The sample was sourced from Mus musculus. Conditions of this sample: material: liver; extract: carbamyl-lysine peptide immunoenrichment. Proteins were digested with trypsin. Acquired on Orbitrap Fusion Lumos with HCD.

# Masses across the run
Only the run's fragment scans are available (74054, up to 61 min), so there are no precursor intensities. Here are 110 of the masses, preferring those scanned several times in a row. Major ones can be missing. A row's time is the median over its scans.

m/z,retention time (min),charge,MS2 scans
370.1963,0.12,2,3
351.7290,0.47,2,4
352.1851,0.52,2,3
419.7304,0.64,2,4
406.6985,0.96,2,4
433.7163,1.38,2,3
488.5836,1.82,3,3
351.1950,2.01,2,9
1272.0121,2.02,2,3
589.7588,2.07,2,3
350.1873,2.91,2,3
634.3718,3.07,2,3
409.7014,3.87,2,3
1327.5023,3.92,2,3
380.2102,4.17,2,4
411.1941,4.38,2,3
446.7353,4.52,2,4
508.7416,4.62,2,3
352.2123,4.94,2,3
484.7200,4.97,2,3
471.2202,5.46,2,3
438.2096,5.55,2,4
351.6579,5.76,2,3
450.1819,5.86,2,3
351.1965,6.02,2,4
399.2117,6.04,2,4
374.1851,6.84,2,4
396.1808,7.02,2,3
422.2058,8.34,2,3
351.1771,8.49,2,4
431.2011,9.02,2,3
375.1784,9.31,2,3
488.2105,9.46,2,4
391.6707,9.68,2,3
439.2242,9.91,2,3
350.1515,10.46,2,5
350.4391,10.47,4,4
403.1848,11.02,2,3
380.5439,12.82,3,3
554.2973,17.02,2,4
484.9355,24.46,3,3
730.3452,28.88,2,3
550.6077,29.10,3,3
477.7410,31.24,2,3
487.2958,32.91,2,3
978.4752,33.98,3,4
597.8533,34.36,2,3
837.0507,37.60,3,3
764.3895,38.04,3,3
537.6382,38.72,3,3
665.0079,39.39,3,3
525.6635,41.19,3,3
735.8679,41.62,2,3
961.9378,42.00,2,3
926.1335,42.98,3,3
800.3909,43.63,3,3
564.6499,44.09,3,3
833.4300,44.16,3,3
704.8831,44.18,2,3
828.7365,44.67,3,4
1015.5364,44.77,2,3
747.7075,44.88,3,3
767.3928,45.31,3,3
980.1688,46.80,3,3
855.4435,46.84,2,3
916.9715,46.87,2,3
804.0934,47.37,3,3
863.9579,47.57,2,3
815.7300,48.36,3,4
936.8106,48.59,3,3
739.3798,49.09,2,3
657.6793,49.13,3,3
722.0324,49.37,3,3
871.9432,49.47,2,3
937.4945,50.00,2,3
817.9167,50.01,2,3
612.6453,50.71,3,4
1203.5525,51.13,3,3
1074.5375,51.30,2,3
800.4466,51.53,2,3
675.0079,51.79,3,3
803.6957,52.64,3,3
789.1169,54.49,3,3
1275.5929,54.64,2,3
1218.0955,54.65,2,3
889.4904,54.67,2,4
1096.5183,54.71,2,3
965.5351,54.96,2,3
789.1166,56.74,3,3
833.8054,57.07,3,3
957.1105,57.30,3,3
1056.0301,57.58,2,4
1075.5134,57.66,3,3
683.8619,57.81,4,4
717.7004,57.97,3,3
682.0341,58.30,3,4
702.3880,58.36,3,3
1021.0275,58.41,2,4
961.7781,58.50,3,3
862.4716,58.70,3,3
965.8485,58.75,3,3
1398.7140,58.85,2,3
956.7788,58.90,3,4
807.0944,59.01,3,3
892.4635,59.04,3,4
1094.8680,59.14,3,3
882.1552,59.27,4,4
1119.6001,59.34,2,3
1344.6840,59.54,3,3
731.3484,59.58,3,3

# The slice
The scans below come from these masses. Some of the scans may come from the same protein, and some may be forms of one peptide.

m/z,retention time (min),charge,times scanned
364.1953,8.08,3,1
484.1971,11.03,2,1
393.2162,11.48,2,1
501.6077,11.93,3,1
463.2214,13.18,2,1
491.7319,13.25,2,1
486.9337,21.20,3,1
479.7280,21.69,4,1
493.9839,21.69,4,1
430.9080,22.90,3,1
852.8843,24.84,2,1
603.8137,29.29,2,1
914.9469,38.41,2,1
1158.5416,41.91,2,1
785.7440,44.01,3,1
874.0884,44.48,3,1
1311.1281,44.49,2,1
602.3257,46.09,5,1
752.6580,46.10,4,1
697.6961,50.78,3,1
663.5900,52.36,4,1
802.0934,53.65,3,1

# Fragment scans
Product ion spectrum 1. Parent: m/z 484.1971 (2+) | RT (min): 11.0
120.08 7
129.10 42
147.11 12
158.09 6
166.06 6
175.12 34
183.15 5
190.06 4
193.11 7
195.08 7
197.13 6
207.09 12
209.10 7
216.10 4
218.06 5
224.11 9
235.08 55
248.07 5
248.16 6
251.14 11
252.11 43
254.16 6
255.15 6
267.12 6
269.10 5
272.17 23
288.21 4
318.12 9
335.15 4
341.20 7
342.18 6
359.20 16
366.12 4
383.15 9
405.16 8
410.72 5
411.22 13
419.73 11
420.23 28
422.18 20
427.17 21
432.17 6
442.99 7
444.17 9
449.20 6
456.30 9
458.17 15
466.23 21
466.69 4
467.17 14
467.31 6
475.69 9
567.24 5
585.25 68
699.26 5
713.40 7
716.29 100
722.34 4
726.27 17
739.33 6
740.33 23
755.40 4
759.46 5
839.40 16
Assignments: y(5) (716.29) | y(4) (585.25) | b(2)-NH3 (235.08) | b(2) (252.11) | y(1) (175.12) | y(6)²⁺ (427.17) | y(3) (422.18) | b(3) (383.15) | a(2) (224.11) | precursor-NH3²⁺ (475.69) | y(2)-NH3 (318.12) | y(3)-NH3 (405.16) | y(1)-NH3 (158.09) | internal-HMY (432.17) | y(5)-NH3 (699.26) | y(4)-H2O (567.24) | internal-SC(+57.02) (248.07) | b(3)-NH3 (366.12) | y(2) (335.15)
Peptide: NHMYSC(+57.02)R
How sure: 0.99
From: Hepatocyte nuclear factor 4-alpha (Hnf4a, P49698)

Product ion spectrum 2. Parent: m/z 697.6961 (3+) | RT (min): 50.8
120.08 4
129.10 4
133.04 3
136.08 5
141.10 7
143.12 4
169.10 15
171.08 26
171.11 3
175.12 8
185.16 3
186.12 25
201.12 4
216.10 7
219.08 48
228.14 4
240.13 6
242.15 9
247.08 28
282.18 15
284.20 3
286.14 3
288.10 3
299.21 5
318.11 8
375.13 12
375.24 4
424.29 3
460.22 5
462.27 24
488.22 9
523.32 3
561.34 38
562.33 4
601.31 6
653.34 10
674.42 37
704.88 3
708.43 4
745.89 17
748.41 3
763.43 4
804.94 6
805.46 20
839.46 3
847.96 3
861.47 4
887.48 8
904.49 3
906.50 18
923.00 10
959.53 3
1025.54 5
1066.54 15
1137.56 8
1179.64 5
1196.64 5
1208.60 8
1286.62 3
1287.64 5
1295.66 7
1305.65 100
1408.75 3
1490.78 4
Assignments: y(12) (1305.65) | a(2) (219.08) | y(5) (561.34) | y(6) (674.42) | b(2) (247.08) | y(4) (462.27) | y(7) (805.46) | y(8) (906.50) | y(13)²⁺ (745.89) | y(9) (1066.54) | internal-PA (169.10) | b(4) (375.13) | y(17)²⁺ (923.00) | y(12)²⁺ (653.34) | b(5) (488.22) | internal-AGL (242.15) | y(10) (1137.56) | b(3) (318.11) | y(11) (1208.60) | y(16)²⁺ (887.48) | y(1) (175.12) | internal-PA-CO (141.10) | b(6) (601.31) | internal-PAA (240.13) | internal-LK(+57.02) (299.21) | b(10) (1025.54) | y(12)-H2O (1287.64) | a(5) (460.22) | y(3) (375.24) | y(13) (1490.78) | internal-GL-CO (143.12) | internal-SL (201.12) | internal-GL (171.11) | internal-GLL (284.20) | b(12) (1286.62) | imm. C(cam) (133.04)
Peptide: DMAGLLK(+57.02)PAAC(+57.02)TMLVSSLR
How sure: 0.90
From: Pyruvate carboxylase, mitochondrial (Pc, Q05920)

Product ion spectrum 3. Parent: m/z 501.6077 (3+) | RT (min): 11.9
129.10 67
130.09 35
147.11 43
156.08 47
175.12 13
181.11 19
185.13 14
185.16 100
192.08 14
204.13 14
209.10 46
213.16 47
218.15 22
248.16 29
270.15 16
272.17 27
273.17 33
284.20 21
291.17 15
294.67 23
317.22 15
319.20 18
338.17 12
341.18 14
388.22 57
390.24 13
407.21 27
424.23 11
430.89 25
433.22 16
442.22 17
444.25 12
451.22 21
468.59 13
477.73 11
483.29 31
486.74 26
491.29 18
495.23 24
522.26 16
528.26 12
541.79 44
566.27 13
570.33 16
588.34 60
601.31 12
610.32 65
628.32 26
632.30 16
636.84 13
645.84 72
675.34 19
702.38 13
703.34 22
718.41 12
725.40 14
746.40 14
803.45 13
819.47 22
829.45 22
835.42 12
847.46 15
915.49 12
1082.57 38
Assignments: a(2) (185.16) | y(12)²⁺ (645.84) | y(1)-H2O (129.10) | y(11)²⁺ (610.32) | y(6) (588.34) | b(2) (213.16) | internal-AH (209.10) | y(10)²⁺ (541.79) | y(1) (147.11) | y(10) (1082.57) | y(1)-NH3 (130.09) | y(2) (248.16) | y(11)³⁺ (407.21) | y(12)³⁺ (430.89) | internal-HGK(+57.02)D (495.23) | y(6)²⁺ (294.67) | b(3) (284.20) | y(3) (319.20) | y(5) (491.29) | internal-PTA (270.15) | y(6)-H2O (570.33) | y(7) (725.40) | internal-PTAA (341.18) | internal-IA (185.13) | y(13)³⁺ (468.59) | y(4) (390.24) | y(13)²⁺ (702.38) | y(12)-H2O²⁺ (636.84) | b(8) (915.49) | y(11)-H2O²⁺ (601.31)
Peptide: VIAHGK(+57.02)DHPTAATK
How sure: 0.70
From: Pyruvate carboxylase, mitochondrial (Pc, Q05920), if the peptide is right

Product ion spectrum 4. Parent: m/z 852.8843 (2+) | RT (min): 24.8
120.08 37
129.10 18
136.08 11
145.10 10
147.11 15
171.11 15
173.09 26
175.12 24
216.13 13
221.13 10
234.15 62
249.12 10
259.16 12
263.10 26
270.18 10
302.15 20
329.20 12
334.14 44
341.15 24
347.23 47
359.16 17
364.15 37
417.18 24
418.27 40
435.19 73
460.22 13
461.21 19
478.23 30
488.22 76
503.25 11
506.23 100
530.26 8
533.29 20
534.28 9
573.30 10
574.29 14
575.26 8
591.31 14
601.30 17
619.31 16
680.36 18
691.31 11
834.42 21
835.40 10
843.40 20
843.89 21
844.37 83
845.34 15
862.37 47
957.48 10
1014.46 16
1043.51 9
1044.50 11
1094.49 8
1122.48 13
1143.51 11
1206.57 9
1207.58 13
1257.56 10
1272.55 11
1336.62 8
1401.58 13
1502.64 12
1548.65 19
Assignments: precursor-NH3²⁺ (844.37) | b(7) (862.37) | imm. F (120.08) | y(1) (175.12) | precursor-H2O²⁺ (843.89) | y(7) (843.40) | y(13) (1548.65) | y(9) (1014.46) | b(7)-NH3 (845.34) | y(12) (1401.58) | b(9) (1122.48) | y(11) (1272.55) | imm. Y (136.08) | b(5) (691.31) | y(10) (1143.51) | a(9) (1094.49)
Peptide: RFEEEGNPYYSSAR
How sure: 0.99
From: Methylcrotonoyl-CoA carboxylase beta chain, mitochondrial (Mccc2, Q3ULD5)

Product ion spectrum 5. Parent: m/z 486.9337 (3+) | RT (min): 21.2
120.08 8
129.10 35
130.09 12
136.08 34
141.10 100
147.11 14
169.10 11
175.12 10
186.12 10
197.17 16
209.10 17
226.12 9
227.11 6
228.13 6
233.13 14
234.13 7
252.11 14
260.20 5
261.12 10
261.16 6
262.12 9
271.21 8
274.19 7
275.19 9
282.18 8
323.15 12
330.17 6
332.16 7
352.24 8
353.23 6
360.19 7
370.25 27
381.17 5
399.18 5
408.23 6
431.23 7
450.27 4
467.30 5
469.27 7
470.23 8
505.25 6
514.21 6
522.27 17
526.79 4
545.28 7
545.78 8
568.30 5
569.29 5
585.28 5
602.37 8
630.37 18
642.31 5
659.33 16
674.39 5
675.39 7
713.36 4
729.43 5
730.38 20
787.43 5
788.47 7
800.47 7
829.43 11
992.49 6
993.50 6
Assignments: b(2)-H2O²⁺ (141.10) | y(1)-H2O (129.10) | imm. Y (136.08) | b(3) (370.25) | y(6) (730.38) | b(5) (630.37) | y(4) (522.27) | internal-AH (209.10) | y(5) (659.33) | y(1) (147.11) | internal-PY-CO (233.13) | internal-HN (252.11) | internal-AHN (323.15) | y(1)-NH3 (130.09) | y(7) (829.43) | internal-AP (169.10) | internal-PY (261.12) | internal-NF (262.12) | b(2)-NH3 (282.18) | a(2) (271.21) | a(5) (602.37) | y(9)²⁺ 13C (545.78) | b(3)-H2O (352.24) | imm. F (120.08) | b(7) (800.47) | internal-NF-CO (234.13) | internal-APY (332.16) | y(9)²⁺ (545.28) | internal-APYV (431.23) | b(8)²⁺ (469.27) | internal-PYV (360.19) | y(5)²⁺ (330.17) | y(8) 13C (993.50) | y(3) (408.23) | y(4)-NH3 (505.25) | y(8) (992.49) | y(5)-NH3 (642.31) | internal-HNF (399.18) | b(6) (729.43) | b(4) (467.30) | b(4)-NH3 (450.27)
Peptide: K(+57.02)IAPYVAHNFNK
How sure: 0.65
Close rivals: (+57.02)-KIAPYVAHNFNK - 0.25
From: Pyruvate carboxylase, mitochondrial (Pc, Q05920)

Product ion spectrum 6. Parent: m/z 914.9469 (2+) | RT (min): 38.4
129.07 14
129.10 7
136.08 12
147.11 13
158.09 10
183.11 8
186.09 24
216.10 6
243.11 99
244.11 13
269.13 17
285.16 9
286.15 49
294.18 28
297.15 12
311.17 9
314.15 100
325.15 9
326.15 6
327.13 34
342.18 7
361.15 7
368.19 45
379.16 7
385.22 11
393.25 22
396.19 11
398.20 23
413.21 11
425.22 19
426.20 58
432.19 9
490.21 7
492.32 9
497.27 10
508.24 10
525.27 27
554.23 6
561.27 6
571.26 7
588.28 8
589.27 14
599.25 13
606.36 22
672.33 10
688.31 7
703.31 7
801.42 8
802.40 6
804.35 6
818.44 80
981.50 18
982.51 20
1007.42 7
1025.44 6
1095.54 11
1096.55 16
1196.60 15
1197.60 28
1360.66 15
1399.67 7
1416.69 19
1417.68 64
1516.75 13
Assignments: b(4) (314.15) | b(3) (243.11) | y(7) (818.44) | internal-PDNV (426.20) | a(4) (286.15) | internal-PDN (327.13) | y(2) (294.18) | internal-PDNVV (525.27) | internal-AN (186.09) | y(3) (393.25) | y(5) (606.36) | y(8) 13C (982.51) | y(12) (1416.69) | y(8) (981.50) | y(10) (1196.60) | b(2) (129.07) | y(1) (147.11) | imm. Y (136.08) | a(5) (385.22) | b(5) (413.21) | b(5)-NH3 (396.19) | y(9) (1095.54) | internal-AN-CO (158.09) | internal-NAV (285.16) | y(4) (492.32) | y(7)-NH3 (801.42) | internal-NAVG (342.18) | y(12)-NH3 (1399.67) | y(1)-H2O (129.10) | internal-YTN (379.16) | internal-YTN-H2O (361.15) | internal-TN (216.10)
Peptide: GANAVGYTNYPDNVVFK
How sure: 0.99
From: Pyruvate carboxylase, mitochondrial (Pc, Q05920)

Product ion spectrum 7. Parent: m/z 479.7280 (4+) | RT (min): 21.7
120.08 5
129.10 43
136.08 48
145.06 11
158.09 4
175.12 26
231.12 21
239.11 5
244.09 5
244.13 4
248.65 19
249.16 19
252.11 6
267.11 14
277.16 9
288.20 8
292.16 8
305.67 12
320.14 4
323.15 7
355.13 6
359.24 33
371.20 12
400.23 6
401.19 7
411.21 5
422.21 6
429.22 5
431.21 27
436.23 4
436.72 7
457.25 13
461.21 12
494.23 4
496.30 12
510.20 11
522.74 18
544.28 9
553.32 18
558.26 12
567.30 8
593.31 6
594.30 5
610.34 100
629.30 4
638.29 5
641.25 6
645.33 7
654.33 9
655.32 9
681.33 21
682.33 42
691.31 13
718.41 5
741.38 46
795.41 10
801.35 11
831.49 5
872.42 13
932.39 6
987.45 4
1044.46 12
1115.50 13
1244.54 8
Assignments: y(6) (610.34) | imm. Y (136.08) | y(7) (741.38) | y(3) (359.24) | y(1) (175.12) | y(4)²⁺ (248.65) | b(10)²⁺ (522.74) | y(5) (553.32) | internal-HE (267.11) | b(8) (872.42) | y(11) (1115.50) | y(13)²⁺ (691.31) | y(13)³⁺ (461.21) | y(6)²⁺ (305.67) | y(4) (496.30) | y(7)²⁺ (371.20) | b(10) (1044.46) | y(11)²⁺ (558.26) | b(2) (145.06) | b(6)-H2O (654.33) | y(5)²⁺ (277.16) | b(6)-NH3 (655.32) | y(2) (288.20) | internal-YK (292.16) | y(12) (1244.54) | b(7)²⁺ (401.19) | b(8)²⁺ (436.72) | internal-GGHA (323.15) | y(6)-NH3 (593.31) | internal-GGH (252.11) | internal-AGD (244.09) | internal-HE-CO (239.11) | y(9) (987.45) | y(9)²⁺ (494.23) | b(3) (244.13) | y(1)-NH3 (158.09)
Peptide: SGVYKHEAGDMMGGHAIR
How sure: 0.99
From: Cathepsin B (Ctsb, P10605)

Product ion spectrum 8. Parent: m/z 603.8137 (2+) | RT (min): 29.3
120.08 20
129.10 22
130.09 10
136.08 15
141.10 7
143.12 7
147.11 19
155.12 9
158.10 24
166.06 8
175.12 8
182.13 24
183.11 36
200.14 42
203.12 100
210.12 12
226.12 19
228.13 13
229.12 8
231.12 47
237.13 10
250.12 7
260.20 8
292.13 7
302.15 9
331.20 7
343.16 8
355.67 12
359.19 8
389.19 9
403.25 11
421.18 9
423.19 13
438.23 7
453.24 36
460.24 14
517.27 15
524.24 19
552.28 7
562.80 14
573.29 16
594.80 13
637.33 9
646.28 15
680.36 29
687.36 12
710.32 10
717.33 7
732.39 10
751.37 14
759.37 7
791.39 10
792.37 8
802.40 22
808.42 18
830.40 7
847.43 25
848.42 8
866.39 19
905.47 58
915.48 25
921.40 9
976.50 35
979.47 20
Assignments: a(2) (203.12) | y(7) (905.47) | b(2) (231.12) | y(7)²⁺ (453.24) | y(8) (976.50) | y(5) (680.36) | y(1)-H2O (129.10) | y(1) (147.11) | y(6) (808.42) | internal-PQYQE (646.28) | imm. Y (136.08) | y(6)-NH3 (791.39) | y(1)-NH3 (130.09) | b(3) (302.15) | internal-PQY (389.19) | y(2) (260.20) | internal-PQYQEL (759.37)
Peptide: MVAPQYQELK
How sure: 0.99
From: Pirin (Pir, Q9D711)

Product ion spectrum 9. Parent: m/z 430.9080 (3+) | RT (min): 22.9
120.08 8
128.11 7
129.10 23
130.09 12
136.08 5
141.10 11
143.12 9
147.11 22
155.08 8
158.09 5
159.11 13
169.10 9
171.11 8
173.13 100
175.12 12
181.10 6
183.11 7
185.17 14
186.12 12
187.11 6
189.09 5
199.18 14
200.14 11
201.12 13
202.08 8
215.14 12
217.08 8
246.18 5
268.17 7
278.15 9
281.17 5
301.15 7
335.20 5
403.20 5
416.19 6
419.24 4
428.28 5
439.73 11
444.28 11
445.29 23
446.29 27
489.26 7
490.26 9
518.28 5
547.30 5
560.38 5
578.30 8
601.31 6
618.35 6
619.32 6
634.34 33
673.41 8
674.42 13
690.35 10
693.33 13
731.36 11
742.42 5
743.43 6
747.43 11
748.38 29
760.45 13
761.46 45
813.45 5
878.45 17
Assignments: a(2) (173.13) | y(1)-H2O (129.10) | y(1) (147.11) | y(7) (878.45) | y(6) (693.33) | b(2) (201.12) | y(1)-NH3 (130.09) | y(7)²⁺ (439.73) | y(2) (278.15) | y(5) (578.30) | y(8)²⁺ (489.26) | internal-TQA (301.15) | b(2)-H2O (183.11)
Peptide: SILVK(+57.02)DTQAMK
How sure: 0.75
From: Pyruvate carboxylase, mitochondrial (Pc, Q05920), if the peptide is right

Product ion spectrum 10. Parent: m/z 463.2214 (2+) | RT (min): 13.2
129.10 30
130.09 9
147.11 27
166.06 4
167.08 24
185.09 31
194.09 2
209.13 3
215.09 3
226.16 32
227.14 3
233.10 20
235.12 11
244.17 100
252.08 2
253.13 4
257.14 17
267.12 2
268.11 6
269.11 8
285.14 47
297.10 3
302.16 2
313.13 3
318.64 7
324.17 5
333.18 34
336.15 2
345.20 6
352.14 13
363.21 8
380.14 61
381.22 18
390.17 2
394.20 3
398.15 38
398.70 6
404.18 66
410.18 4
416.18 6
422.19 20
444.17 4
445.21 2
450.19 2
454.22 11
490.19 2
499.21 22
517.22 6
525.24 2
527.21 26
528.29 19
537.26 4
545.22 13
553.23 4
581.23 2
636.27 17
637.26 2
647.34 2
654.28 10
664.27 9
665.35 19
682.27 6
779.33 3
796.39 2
Assignments: y(2) (244.17) | b(3)-H2O (380.14) | internal-HF (285.14) | b(3) (398.15) | y(5)²⁺ (333.18) | y(2)-H2O (226.16) | y(1)-H2O (129.10) | y(1) (147.11) | b(4)-H2O (527.21) | a(2) (233.10) | internal-HFH (422.19) | y(5) (665.35) | y(4) (528.29) | y(3) (381.22) | internal-HF-CO (257.14) | b(4) (545.22) | precursor-H2O²⁺ (454.22) | internal-HP (235.12) | a(5) (654.28) | b(5)-H2O (664.27) | y(1)-NH3 (130.09) | internal-MH (269.11) | y(3)-H2O (363.21) | y(6)²⁺ (398.70) | b(5) (682.27) | internal-MHF (416.18) | a(4) (517.22) | internal-MHFH (553.23) | y(2)-NH3 (227.14) | b(6) (779.33) | y(6) (796.39) | b(6)²⁺ (390.17)
Peptide: EMHFHPK
How sure: 0.99
From: Pyruvate carboxylase, mitochondrial (Pc, Q05920)

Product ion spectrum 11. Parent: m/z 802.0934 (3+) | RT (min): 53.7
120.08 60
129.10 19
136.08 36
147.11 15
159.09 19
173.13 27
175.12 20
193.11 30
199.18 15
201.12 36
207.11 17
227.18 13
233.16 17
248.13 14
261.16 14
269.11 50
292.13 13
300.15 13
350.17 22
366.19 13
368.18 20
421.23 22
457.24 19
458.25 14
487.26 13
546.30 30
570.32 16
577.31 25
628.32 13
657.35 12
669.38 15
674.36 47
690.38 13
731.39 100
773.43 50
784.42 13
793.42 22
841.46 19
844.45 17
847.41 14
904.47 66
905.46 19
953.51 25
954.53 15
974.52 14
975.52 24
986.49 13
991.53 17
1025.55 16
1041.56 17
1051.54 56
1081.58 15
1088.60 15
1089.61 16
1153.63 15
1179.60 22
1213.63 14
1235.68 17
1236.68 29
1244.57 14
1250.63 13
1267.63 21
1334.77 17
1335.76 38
Assignments: y(8) (904.47) | imm. F (120.08) | y(9) (1051.54) | y(7) (773.43) | y(6) (674.36) | b(2) (201.12) | y(5) (546.30) | a(2) (173.13) | y(10) (1179.60) | y(1) (175.12) | internal-PSSK(+57.02) (457.24) | b(10) (1041.56) | internal-DLA (300.15) | y(11) (1250.63)
Peptide: VTPSSK(+57.02)IVGDLAQFMVQNGLSR
How sure: 0.55
Close rivals: (+57.02)-VTPSSKIVGDLAQFMVQNGLSR - 0.05
From: Pyruvate carboxylase, mitochondrial (Pc, Q05920), if the peptide is right

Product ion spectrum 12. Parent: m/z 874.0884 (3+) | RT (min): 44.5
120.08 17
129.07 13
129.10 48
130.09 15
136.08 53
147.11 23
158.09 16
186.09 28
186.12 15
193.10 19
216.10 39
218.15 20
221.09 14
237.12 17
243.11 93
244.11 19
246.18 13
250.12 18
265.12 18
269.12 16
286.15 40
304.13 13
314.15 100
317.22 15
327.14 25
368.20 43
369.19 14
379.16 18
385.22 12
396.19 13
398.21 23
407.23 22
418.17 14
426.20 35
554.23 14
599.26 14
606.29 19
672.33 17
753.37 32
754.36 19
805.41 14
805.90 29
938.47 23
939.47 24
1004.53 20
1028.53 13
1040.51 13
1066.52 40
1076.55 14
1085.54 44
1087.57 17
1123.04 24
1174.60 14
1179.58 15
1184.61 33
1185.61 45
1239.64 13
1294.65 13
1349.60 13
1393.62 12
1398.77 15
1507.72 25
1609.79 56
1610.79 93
Relative to scan 6, the neutral mass is about 791.36 Da heavier. Recurring here: scan 6's b(2), b(3), b(4) and y(1). Moved by the same mass: that scan's y(2) to 1085.54 (y(8) here), y(3) to 1184.61 (y(9) here), y(7) to 1609.79 (y(13) here).
Assignments: b(4) (314.15) | y(13) 13C (1610.79) | b(3) (243.11) | y(13) (1609.79) | imm. Y (136.08) | y(1)-H2O (129.10) | y(8) (1085.54) | a(4) (286.15) | y(9) (1184.61) | y(6) (753.37) | y(7) 13C (939.47) | y(1) (147.11) | y(7) (938.47) | y(2) (218.15) | y(5) (606.29) | internal-YTN (379.16) | imm. F (120.08) | y(3) (317.22) | y(1)-NH3 (130.09) | y(13)²⁺ (805.41) | b(5)-NH3 (396.19) | b(2) (129.07)
Peptide: GANAVGYTNYPDNVVFK(+57.02)FC(+57.02)EVAK
How sure: 0.90
From: Pyruvate carboxylase, mitochondrial (Pc, Q05920)

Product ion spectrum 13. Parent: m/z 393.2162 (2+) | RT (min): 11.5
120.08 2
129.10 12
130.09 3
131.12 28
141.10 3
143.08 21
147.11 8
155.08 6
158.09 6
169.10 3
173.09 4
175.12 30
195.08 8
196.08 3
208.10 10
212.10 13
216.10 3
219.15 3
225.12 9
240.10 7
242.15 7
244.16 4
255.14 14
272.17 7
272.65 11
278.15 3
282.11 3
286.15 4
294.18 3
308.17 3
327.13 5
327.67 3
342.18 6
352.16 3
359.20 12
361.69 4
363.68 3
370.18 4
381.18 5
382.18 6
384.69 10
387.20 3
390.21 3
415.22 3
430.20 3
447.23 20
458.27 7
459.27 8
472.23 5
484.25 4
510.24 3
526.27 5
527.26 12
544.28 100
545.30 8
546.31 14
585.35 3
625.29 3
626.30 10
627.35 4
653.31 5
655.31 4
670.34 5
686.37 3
Assignments: y(5) (544.28) | y(1) (175.12) | y(4) (447.23) | y(5)-NH3 (527.26) | y(5)²⁺ (272.65) | b(2)-NH3 (225.12) | b(2) (242.15) | y(1)-NH3 (158.09) | y(5)-H2O (526.27) | y(2)-NH3 (286.15) | internal-PGSQ (370.18) | y(3) (390.21) | y(4)-NH3 (430.20)
Peptide: QLPGSQR
How sure: 0.95
From: Solute carrier organic anion transporter family member 4A1 (Slco4a1, Q8K078)

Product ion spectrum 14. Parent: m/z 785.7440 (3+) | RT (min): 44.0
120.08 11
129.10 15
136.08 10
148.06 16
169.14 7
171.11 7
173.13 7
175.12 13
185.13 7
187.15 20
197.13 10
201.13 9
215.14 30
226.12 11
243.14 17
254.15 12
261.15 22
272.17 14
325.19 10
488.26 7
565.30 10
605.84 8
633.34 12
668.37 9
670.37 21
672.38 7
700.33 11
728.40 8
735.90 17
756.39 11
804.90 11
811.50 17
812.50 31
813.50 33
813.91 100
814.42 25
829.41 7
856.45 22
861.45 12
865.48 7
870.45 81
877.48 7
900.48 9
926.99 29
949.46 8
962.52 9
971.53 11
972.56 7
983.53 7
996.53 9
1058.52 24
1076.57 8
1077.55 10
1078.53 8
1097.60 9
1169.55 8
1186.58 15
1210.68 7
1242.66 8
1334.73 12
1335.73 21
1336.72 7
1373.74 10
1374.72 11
Assignments: b(14)²⁺ (813.91) | b(15)²⁺ (870.45) | b(16)²⁺ (926.99) | y(2) (261.15) | b(11)²⁺ (670.37) | y(2)-H2O (243.14) | y(1) (148.06) | b(15)-H2O²⁺ (861.45) | b(14)-H2O²⁺ (804.90) | b(13)²⁺ (756.39) | b(9) (1097.60) | b(8) (996.53) | b(10)²⁺ (605.84) | b(10) (1210.68) | b(17)²⁺ (983.53)
Peptide: KVHVTK(+57.02)DMTLEGDDLILEIE
How sure: 0.55
Close rivals: KVH(+57.02)VTKDMTLEGDDLILEIE - 0.10
From: Pyruvate carboxylase, mitochondrial (Pc, Q05920), if the peptide is right

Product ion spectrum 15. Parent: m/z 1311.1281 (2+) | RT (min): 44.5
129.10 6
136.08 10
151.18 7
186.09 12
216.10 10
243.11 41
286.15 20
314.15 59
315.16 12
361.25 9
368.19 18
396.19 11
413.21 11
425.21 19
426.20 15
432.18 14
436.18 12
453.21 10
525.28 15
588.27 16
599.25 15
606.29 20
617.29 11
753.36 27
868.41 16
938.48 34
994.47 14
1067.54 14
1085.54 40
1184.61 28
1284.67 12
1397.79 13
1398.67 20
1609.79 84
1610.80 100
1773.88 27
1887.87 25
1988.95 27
Assignments: y(13) (1610.80) | b(4) (314.15) | b(3) (243.11) | y(6) (753.36) | y(14) (1773.88) | y(16) (1988.95) | y(15) (1887.87) | y(5) (606.29) | a(4) (286.15) | y(5)-H2O (588.27) | internal-PDNV (426.20) | internal-AN (186.09) | internal-GYTN (436.18) | y(10) (1284.67) | b(5) (413.21) | b(5)-NH3 (396.19) | internal-TN (216.10) | imm. Y (136.08) | b(6)-NH3 (453.21) | y(1)-H2O (129.10)
Peptide: GANAVGYTNYPDNVVFK(+58.01)FC(+57.02)EVAK
How sure: 0.35
From: Pyruvate carboxylase, mitochondrial (Pc, Q05920), if the peptide is right

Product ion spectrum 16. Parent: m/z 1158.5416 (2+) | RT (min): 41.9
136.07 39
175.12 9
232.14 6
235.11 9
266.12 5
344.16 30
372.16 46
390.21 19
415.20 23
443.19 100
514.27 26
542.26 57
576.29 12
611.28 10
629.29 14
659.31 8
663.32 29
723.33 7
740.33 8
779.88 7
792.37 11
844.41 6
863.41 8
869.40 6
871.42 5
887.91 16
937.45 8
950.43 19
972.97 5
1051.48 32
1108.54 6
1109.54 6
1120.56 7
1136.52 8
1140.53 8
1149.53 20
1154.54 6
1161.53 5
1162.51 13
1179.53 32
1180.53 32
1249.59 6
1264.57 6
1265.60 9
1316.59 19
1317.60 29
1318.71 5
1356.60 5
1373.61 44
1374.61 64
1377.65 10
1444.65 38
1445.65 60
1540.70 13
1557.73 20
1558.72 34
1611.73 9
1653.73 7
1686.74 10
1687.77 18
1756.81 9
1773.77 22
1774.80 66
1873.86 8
Assignments: -
Peptide: unknown

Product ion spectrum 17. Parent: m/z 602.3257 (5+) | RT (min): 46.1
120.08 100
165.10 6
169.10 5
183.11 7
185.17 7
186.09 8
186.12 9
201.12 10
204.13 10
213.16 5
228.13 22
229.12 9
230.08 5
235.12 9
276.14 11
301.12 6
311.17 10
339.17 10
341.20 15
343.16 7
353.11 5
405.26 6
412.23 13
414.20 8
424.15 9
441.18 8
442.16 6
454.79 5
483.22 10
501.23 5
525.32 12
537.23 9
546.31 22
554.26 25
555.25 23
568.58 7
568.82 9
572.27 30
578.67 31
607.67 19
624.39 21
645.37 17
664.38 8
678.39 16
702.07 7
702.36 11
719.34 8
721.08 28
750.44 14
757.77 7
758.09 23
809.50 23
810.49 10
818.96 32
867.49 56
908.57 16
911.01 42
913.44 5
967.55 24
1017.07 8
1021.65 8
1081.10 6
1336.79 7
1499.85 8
Assignments: imm. F (120.08) | y(15)²⁺ (867.49) | y(16)²⁺ (911.01) | y(14)²⁺ (818.96) | y(15)³⁺ (578.67) | b(6) (572.27) | y(20)³⁺ (721.08) | b(6)-H2O (554.26) | y(17)²⁺ (967.55) | y(7) (809.50) | b(6)-NH3 (555.25) | y(14)³⁺ (546.31) | internal-GAV (228.13) | y(6) (624.39) | y(16)³⁺ (607.67) | y(17)³⁺ (645.37) | y(8) (908.57) | y(18)³⁺ (678.39) | y(13)²⁺ (750.44) | y(4) (412.23) | y(5) (525.32) | internal-FQ (276.14) | y(2) (204.13) | a(2) (201.12) | b(5)-H2O (483.22) | internal-PH (235.12) | y(2)-H2O (186.12) | b(2) (229.12) | y(9) (1021.65) | y(13) (1499.85) | b(7) (719.34) | internal-NA (186.09) | b(4) (414.20) | y(18)²⁺ (1017.07) | y(12) (1336.79) | y(19)³⁺ (702.07) | internal-VI-CO (185.17) | b(3) (343.16) | y(7)²⁺ (405.26) | y(20)²⁺ (1081.10) | y(8)²⁺ (454.79) | internal-DN (230.08) | b(5) (501.23) | internal-VI (213.16)
Peptide: LDNASAFQGAVISPHYDSLLVK(+57.02)VIAHGK
How sure: 0.75
From: Pyruvate carboxylase, mitochondrial (Pc, Q05920), if the peptide is right

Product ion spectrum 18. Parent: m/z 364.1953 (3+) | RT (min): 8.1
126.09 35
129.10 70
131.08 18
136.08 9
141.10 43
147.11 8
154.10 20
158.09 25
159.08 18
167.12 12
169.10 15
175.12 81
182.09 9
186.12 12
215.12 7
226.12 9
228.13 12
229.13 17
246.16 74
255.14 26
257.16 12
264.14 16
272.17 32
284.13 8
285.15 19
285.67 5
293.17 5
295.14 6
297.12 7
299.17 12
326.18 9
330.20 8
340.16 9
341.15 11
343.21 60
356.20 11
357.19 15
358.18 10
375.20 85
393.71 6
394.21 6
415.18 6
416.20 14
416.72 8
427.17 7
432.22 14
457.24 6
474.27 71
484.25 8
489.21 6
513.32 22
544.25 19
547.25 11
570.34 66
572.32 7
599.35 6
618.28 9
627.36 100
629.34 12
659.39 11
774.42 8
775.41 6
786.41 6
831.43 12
Assignments: -
Peptide: no reliable match

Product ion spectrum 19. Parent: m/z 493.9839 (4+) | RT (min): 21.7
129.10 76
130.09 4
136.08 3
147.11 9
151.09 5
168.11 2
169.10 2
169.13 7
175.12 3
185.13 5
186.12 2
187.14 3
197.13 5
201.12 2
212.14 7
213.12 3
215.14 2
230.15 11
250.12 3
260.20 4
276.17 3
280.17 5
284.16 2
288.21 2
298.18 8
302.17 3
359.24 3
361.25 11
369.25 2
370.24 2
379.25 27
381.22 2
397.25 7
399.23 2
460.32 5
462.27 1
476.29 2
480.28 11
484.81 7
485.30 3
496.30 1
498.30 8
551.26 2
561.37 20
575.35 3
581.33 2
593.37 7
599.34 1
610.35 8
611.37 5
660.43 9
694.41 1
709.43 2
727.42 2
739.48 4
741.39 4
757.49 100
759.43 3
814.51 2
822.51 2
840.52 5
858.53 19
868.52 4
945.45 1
Assignments: y(6) (610.35) | y(7) (741.39) | y(3) (359.24) | y(1) (175.12) | imm. Y (136.08) | b(10)²⁺ (551.26) | y(2) (288.21) | y(4) (496.30)
Peptide: SGVYK(+57.02)HEAGDMMGGHAIR
How sure: 0.30
From: Cathepsin B (Ctsb, P10605), if the peptide is right

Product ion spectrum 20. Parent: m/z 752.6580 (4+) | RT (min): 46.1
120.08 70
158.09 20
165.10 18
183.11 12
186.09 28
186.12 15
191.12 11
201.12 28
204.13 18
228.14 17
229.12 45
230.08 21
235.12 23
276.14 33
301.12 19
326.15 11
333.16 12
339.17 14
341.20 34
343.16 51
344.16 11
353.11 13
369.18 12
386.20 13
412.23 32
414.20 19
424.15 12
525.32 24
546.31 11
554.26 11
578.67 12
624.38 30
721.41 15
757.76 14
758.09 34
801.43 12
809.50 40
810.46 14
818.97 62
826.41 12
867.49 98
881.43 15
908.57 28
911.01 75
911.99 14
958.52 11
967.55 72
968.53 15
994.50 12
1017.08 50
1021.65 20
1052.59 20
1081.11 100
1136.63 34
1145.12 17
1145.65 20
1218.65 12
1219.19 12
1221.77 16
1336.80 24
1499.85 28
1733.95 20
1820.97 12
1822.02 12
Assignments: y(20)²⁺ (1081.11) | y(15)²⁺ (867.49) | y(16)²⁺ (911.01) | y(17)²⁺ (967.55) | imm. F (120.08) | y(14)²⁺ (818.97) | b(3) (343.16) | y(18)²⁺ (1017.08) | b(2) (229.12) | y(7) (809.50) | y(3) (341.20) | y(21)-NH3²⁺ (1136.63) | internal-FQ (276.14) | y(4) (412.23) | y(6) (624.38) | y(8) (908.57) | a(2) (201.12) | y(13) (1499.85) | internal-NA (186.09) | y(5) (525.32) | y(12) (1336.80) | internal-PH (235.12) | internal-DN (230.08) | y(19)²⁺ (1052.59) | internal-NA-CO (158.09) | y(15) (1733.95) | y(9) (1021.65) | b(4) (414.20) | y(2) (204.13) | y(21)²⁺ (1145.12) | internal-GAV (228.14) | y(11) (1221.77) | y(2)-H2O (186.12) | y(14)-NH3²⁺ (810.46) | a(4) (386.20) | internal-FQG (333.16) | y(16) (1820.97) | y(15)³⁺ (578.67) | b(6)-H2O (554.26) | y(14)³⁺ (546.31)
Peptide: LDNASAFQGAVISPHYDSLLVK(+57.02)VIAHGK
How sure: 0.90
From: Pyruvate carboxylase, mitochondrial (Pc, Q05920)

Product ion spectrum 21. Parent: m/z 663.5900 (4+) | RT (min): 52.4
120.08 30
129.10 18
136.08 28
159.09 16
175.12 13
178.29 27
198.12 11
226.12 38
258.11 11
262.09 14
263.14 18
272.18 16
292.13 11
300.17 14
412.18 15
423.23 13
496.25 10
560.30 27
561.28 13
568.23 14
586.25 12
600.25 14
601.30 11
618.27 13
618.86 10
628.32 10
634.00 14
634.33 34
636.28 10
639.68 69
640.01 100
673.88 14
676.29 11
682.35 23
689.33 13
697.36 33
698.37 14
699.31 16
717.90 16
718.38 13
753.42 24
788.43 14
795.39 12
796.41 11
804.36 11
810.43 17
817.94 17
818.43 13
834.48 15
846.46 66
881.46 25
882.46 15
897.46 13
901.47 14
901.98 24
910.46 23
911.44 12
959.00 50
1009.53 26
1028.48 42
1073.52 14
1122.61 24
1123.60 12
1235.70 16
Assignments: y(17)³⁺ 13C (640.01) | y(17)³⁺ (639.68) | y(15)²⁺ (846.46) | y(17)²⁺ (959.00) | internal-PQ (226.12) | y(5) (697.36) | imm. F (120.08) | y(4) (560.30) | y(8) (1009.53) | y(7) (881.46) | y(13)²⁺ (753.42) | y(16)-NH3²⁺ (901.98) | y(9) (1122.61) | y(6) (810.43) | y(14)²⁺ (817.94) | y(10) (1235.70) | y(12)²⁺ (717.90) | internal-PQGE (412.18) | y(16)-H2O²⁺ (901.47) | b(2) (262.09) | y(11)-NH3²⁺ (673.88) | y(1) (175.12) | y(3) (423.23) | internal-PQ-CO (198.12) | internal-GEA (258.11)
Peptide: TC(+57.02)SSLSVPQGEAAQLLQALHHFTR
How sure: 0.99
From: COMM domain-containing protein 9 (Commd9, Q8K2Q0)

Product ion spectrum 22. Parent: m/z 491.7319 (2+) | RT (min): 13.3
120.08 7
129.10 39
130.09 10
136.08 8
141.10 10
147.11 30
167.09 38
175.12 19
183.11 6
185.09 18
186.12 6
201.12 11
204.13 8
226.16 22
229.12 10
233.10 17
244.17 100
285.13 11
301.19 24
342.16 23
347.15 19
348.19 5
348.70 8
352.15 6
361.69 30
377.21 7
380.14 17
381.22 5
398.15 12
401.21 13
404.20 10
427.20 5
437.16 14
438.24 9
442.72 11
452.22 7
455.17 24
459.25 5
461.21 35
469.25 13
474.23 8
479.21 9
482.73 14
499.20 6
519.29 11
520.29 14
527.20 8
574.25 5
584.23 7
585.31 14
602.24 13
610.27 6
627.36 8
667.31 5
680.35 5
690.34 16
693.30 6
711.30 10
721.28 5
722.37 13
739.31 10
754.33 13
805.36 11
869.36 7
Compared with scan 10, this peptide measures about 57.02 Da heavier. Shared peaks include scan 10's b(3), y(1) and y(2). Moved by the same mass, divided by the ion's charge: scan 10's b(5) to 739.31, y(3) to 438.24, y(4) to 585.31, y(5) to 722.37, y(5)²⁺ to 361.69.
Assignments: y(2) (244.17) | y(1)-H2O (129.10) | y(5)²⁺ (361.69) | y(1) (147.11) | y(2)-H2O (226.16) | a(2) (233.10) | b(3)-H2O (380.14) | precursor-H2O²⁺ (482.73) | y(4) (585.31) | y(5) (722.37) | b(3) (398.15) | y(1)-NH3 (130.09) | a(5) (711.30) | b(5) (739.31) | y(3) (438.24) | internal-HFH(+57.02) (479.21) | b(4)-H2O (527.20) | imm. F (120.08) | y(6)²⁺ (427.20) | b(5)-H2O (721.28)
Peptide: EMHFH(+57.02)PK
How sure: 0.65
From: Pyruvate carboxylase, mitochondrial (Pc, Q05920), if the peptide is right

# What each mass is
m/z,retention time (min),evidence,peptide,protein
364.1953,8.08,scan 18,unknown,-
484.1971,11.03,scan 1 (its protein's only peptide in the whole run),NHMYSC(+57.02)R,Hnf4a (rests on one peptide)
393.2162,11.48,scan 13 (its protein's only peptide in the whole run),QLPGSQR,Slco4a1 (rests on one peptide)
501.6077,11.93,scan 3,VIAHGK(+57.02)DHPTAATK (uncertain),"Pc, if the peptide is right"
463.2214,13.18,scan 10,EMHFHPK,Pc
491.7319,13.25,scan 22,EMHFH(+57.02)PK (uncertain),"Pc, if the peptide is right"
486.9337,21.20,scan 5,K(+57.02)IAPYVAHNFNK (site uncertain),Pc
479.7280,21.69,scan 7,SGVYKHEAGDMMGGHAIR,Ctsb
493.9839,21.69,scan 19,SGVYK(+57.02)HEAGDMMGGHAIR (only a guess),"Ctsb, if the peptide is right"
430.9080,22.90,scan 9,SILVK(+57.02)DTQAMK (uncertain),"Pc, if the peptide is right"
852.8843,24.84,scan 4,RFEEEGNPYYSSAR,Mccc2
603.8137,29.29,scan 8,MVAPQYQELK,Pir
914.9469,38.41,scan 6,GANAVGYTNYPDNVVFK,Pc
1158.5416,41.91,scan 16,unknown,-
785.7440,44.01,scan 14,KVHVTK(+57.02)DMTLEGDDLILEIE (uncertain),"Pc, if the peptide is right"
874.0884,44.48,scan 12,GANAVGYTNYPDNVVFK(+57.02)FC(+57.02)EVAK,Pc
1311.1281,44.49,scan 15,GANAVGYTNYPDNVVFK(+58.01)FC(+57.02)EVAK (only a guess),"Pc, if the peptide is right"
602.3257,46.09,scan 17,LDNASAFQGAVISPHYDSLLVK(+57.02)VIAHGK (uncertain),"Pc, if the peptide is right"
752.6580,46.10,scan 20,LDNASAFQGAVISPHYDSLLVK(+57.02)VIAHGK,Pc
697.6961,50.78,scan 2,DMAGLLK(+57.02)PAAC(+57.02)TMLVSSLR,Pc
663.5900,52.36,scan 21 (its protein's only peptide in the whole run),TC(+57.02)SSLSVPQGEAAQLLQALHHFTR,Commd9 (rests on one peptide)
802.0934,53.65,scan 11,VTPSSK(+57.02)IVGDLAQFMVQNGLSR (uncertain),"Pc, if the peptide is right"

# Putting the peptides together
- Scans 2, 5, 6, 10, 12 and 20: 6 peptides of Pyruvate carboxylase, mitochondrial (Pc, Q05920). These scans cover residues 407-434, 589-600, 645-667, 742-760 and 1097-1103 of its 1178 residues. Scans 3, 9, 11, 14, 15, 17 and 22 may belong here too.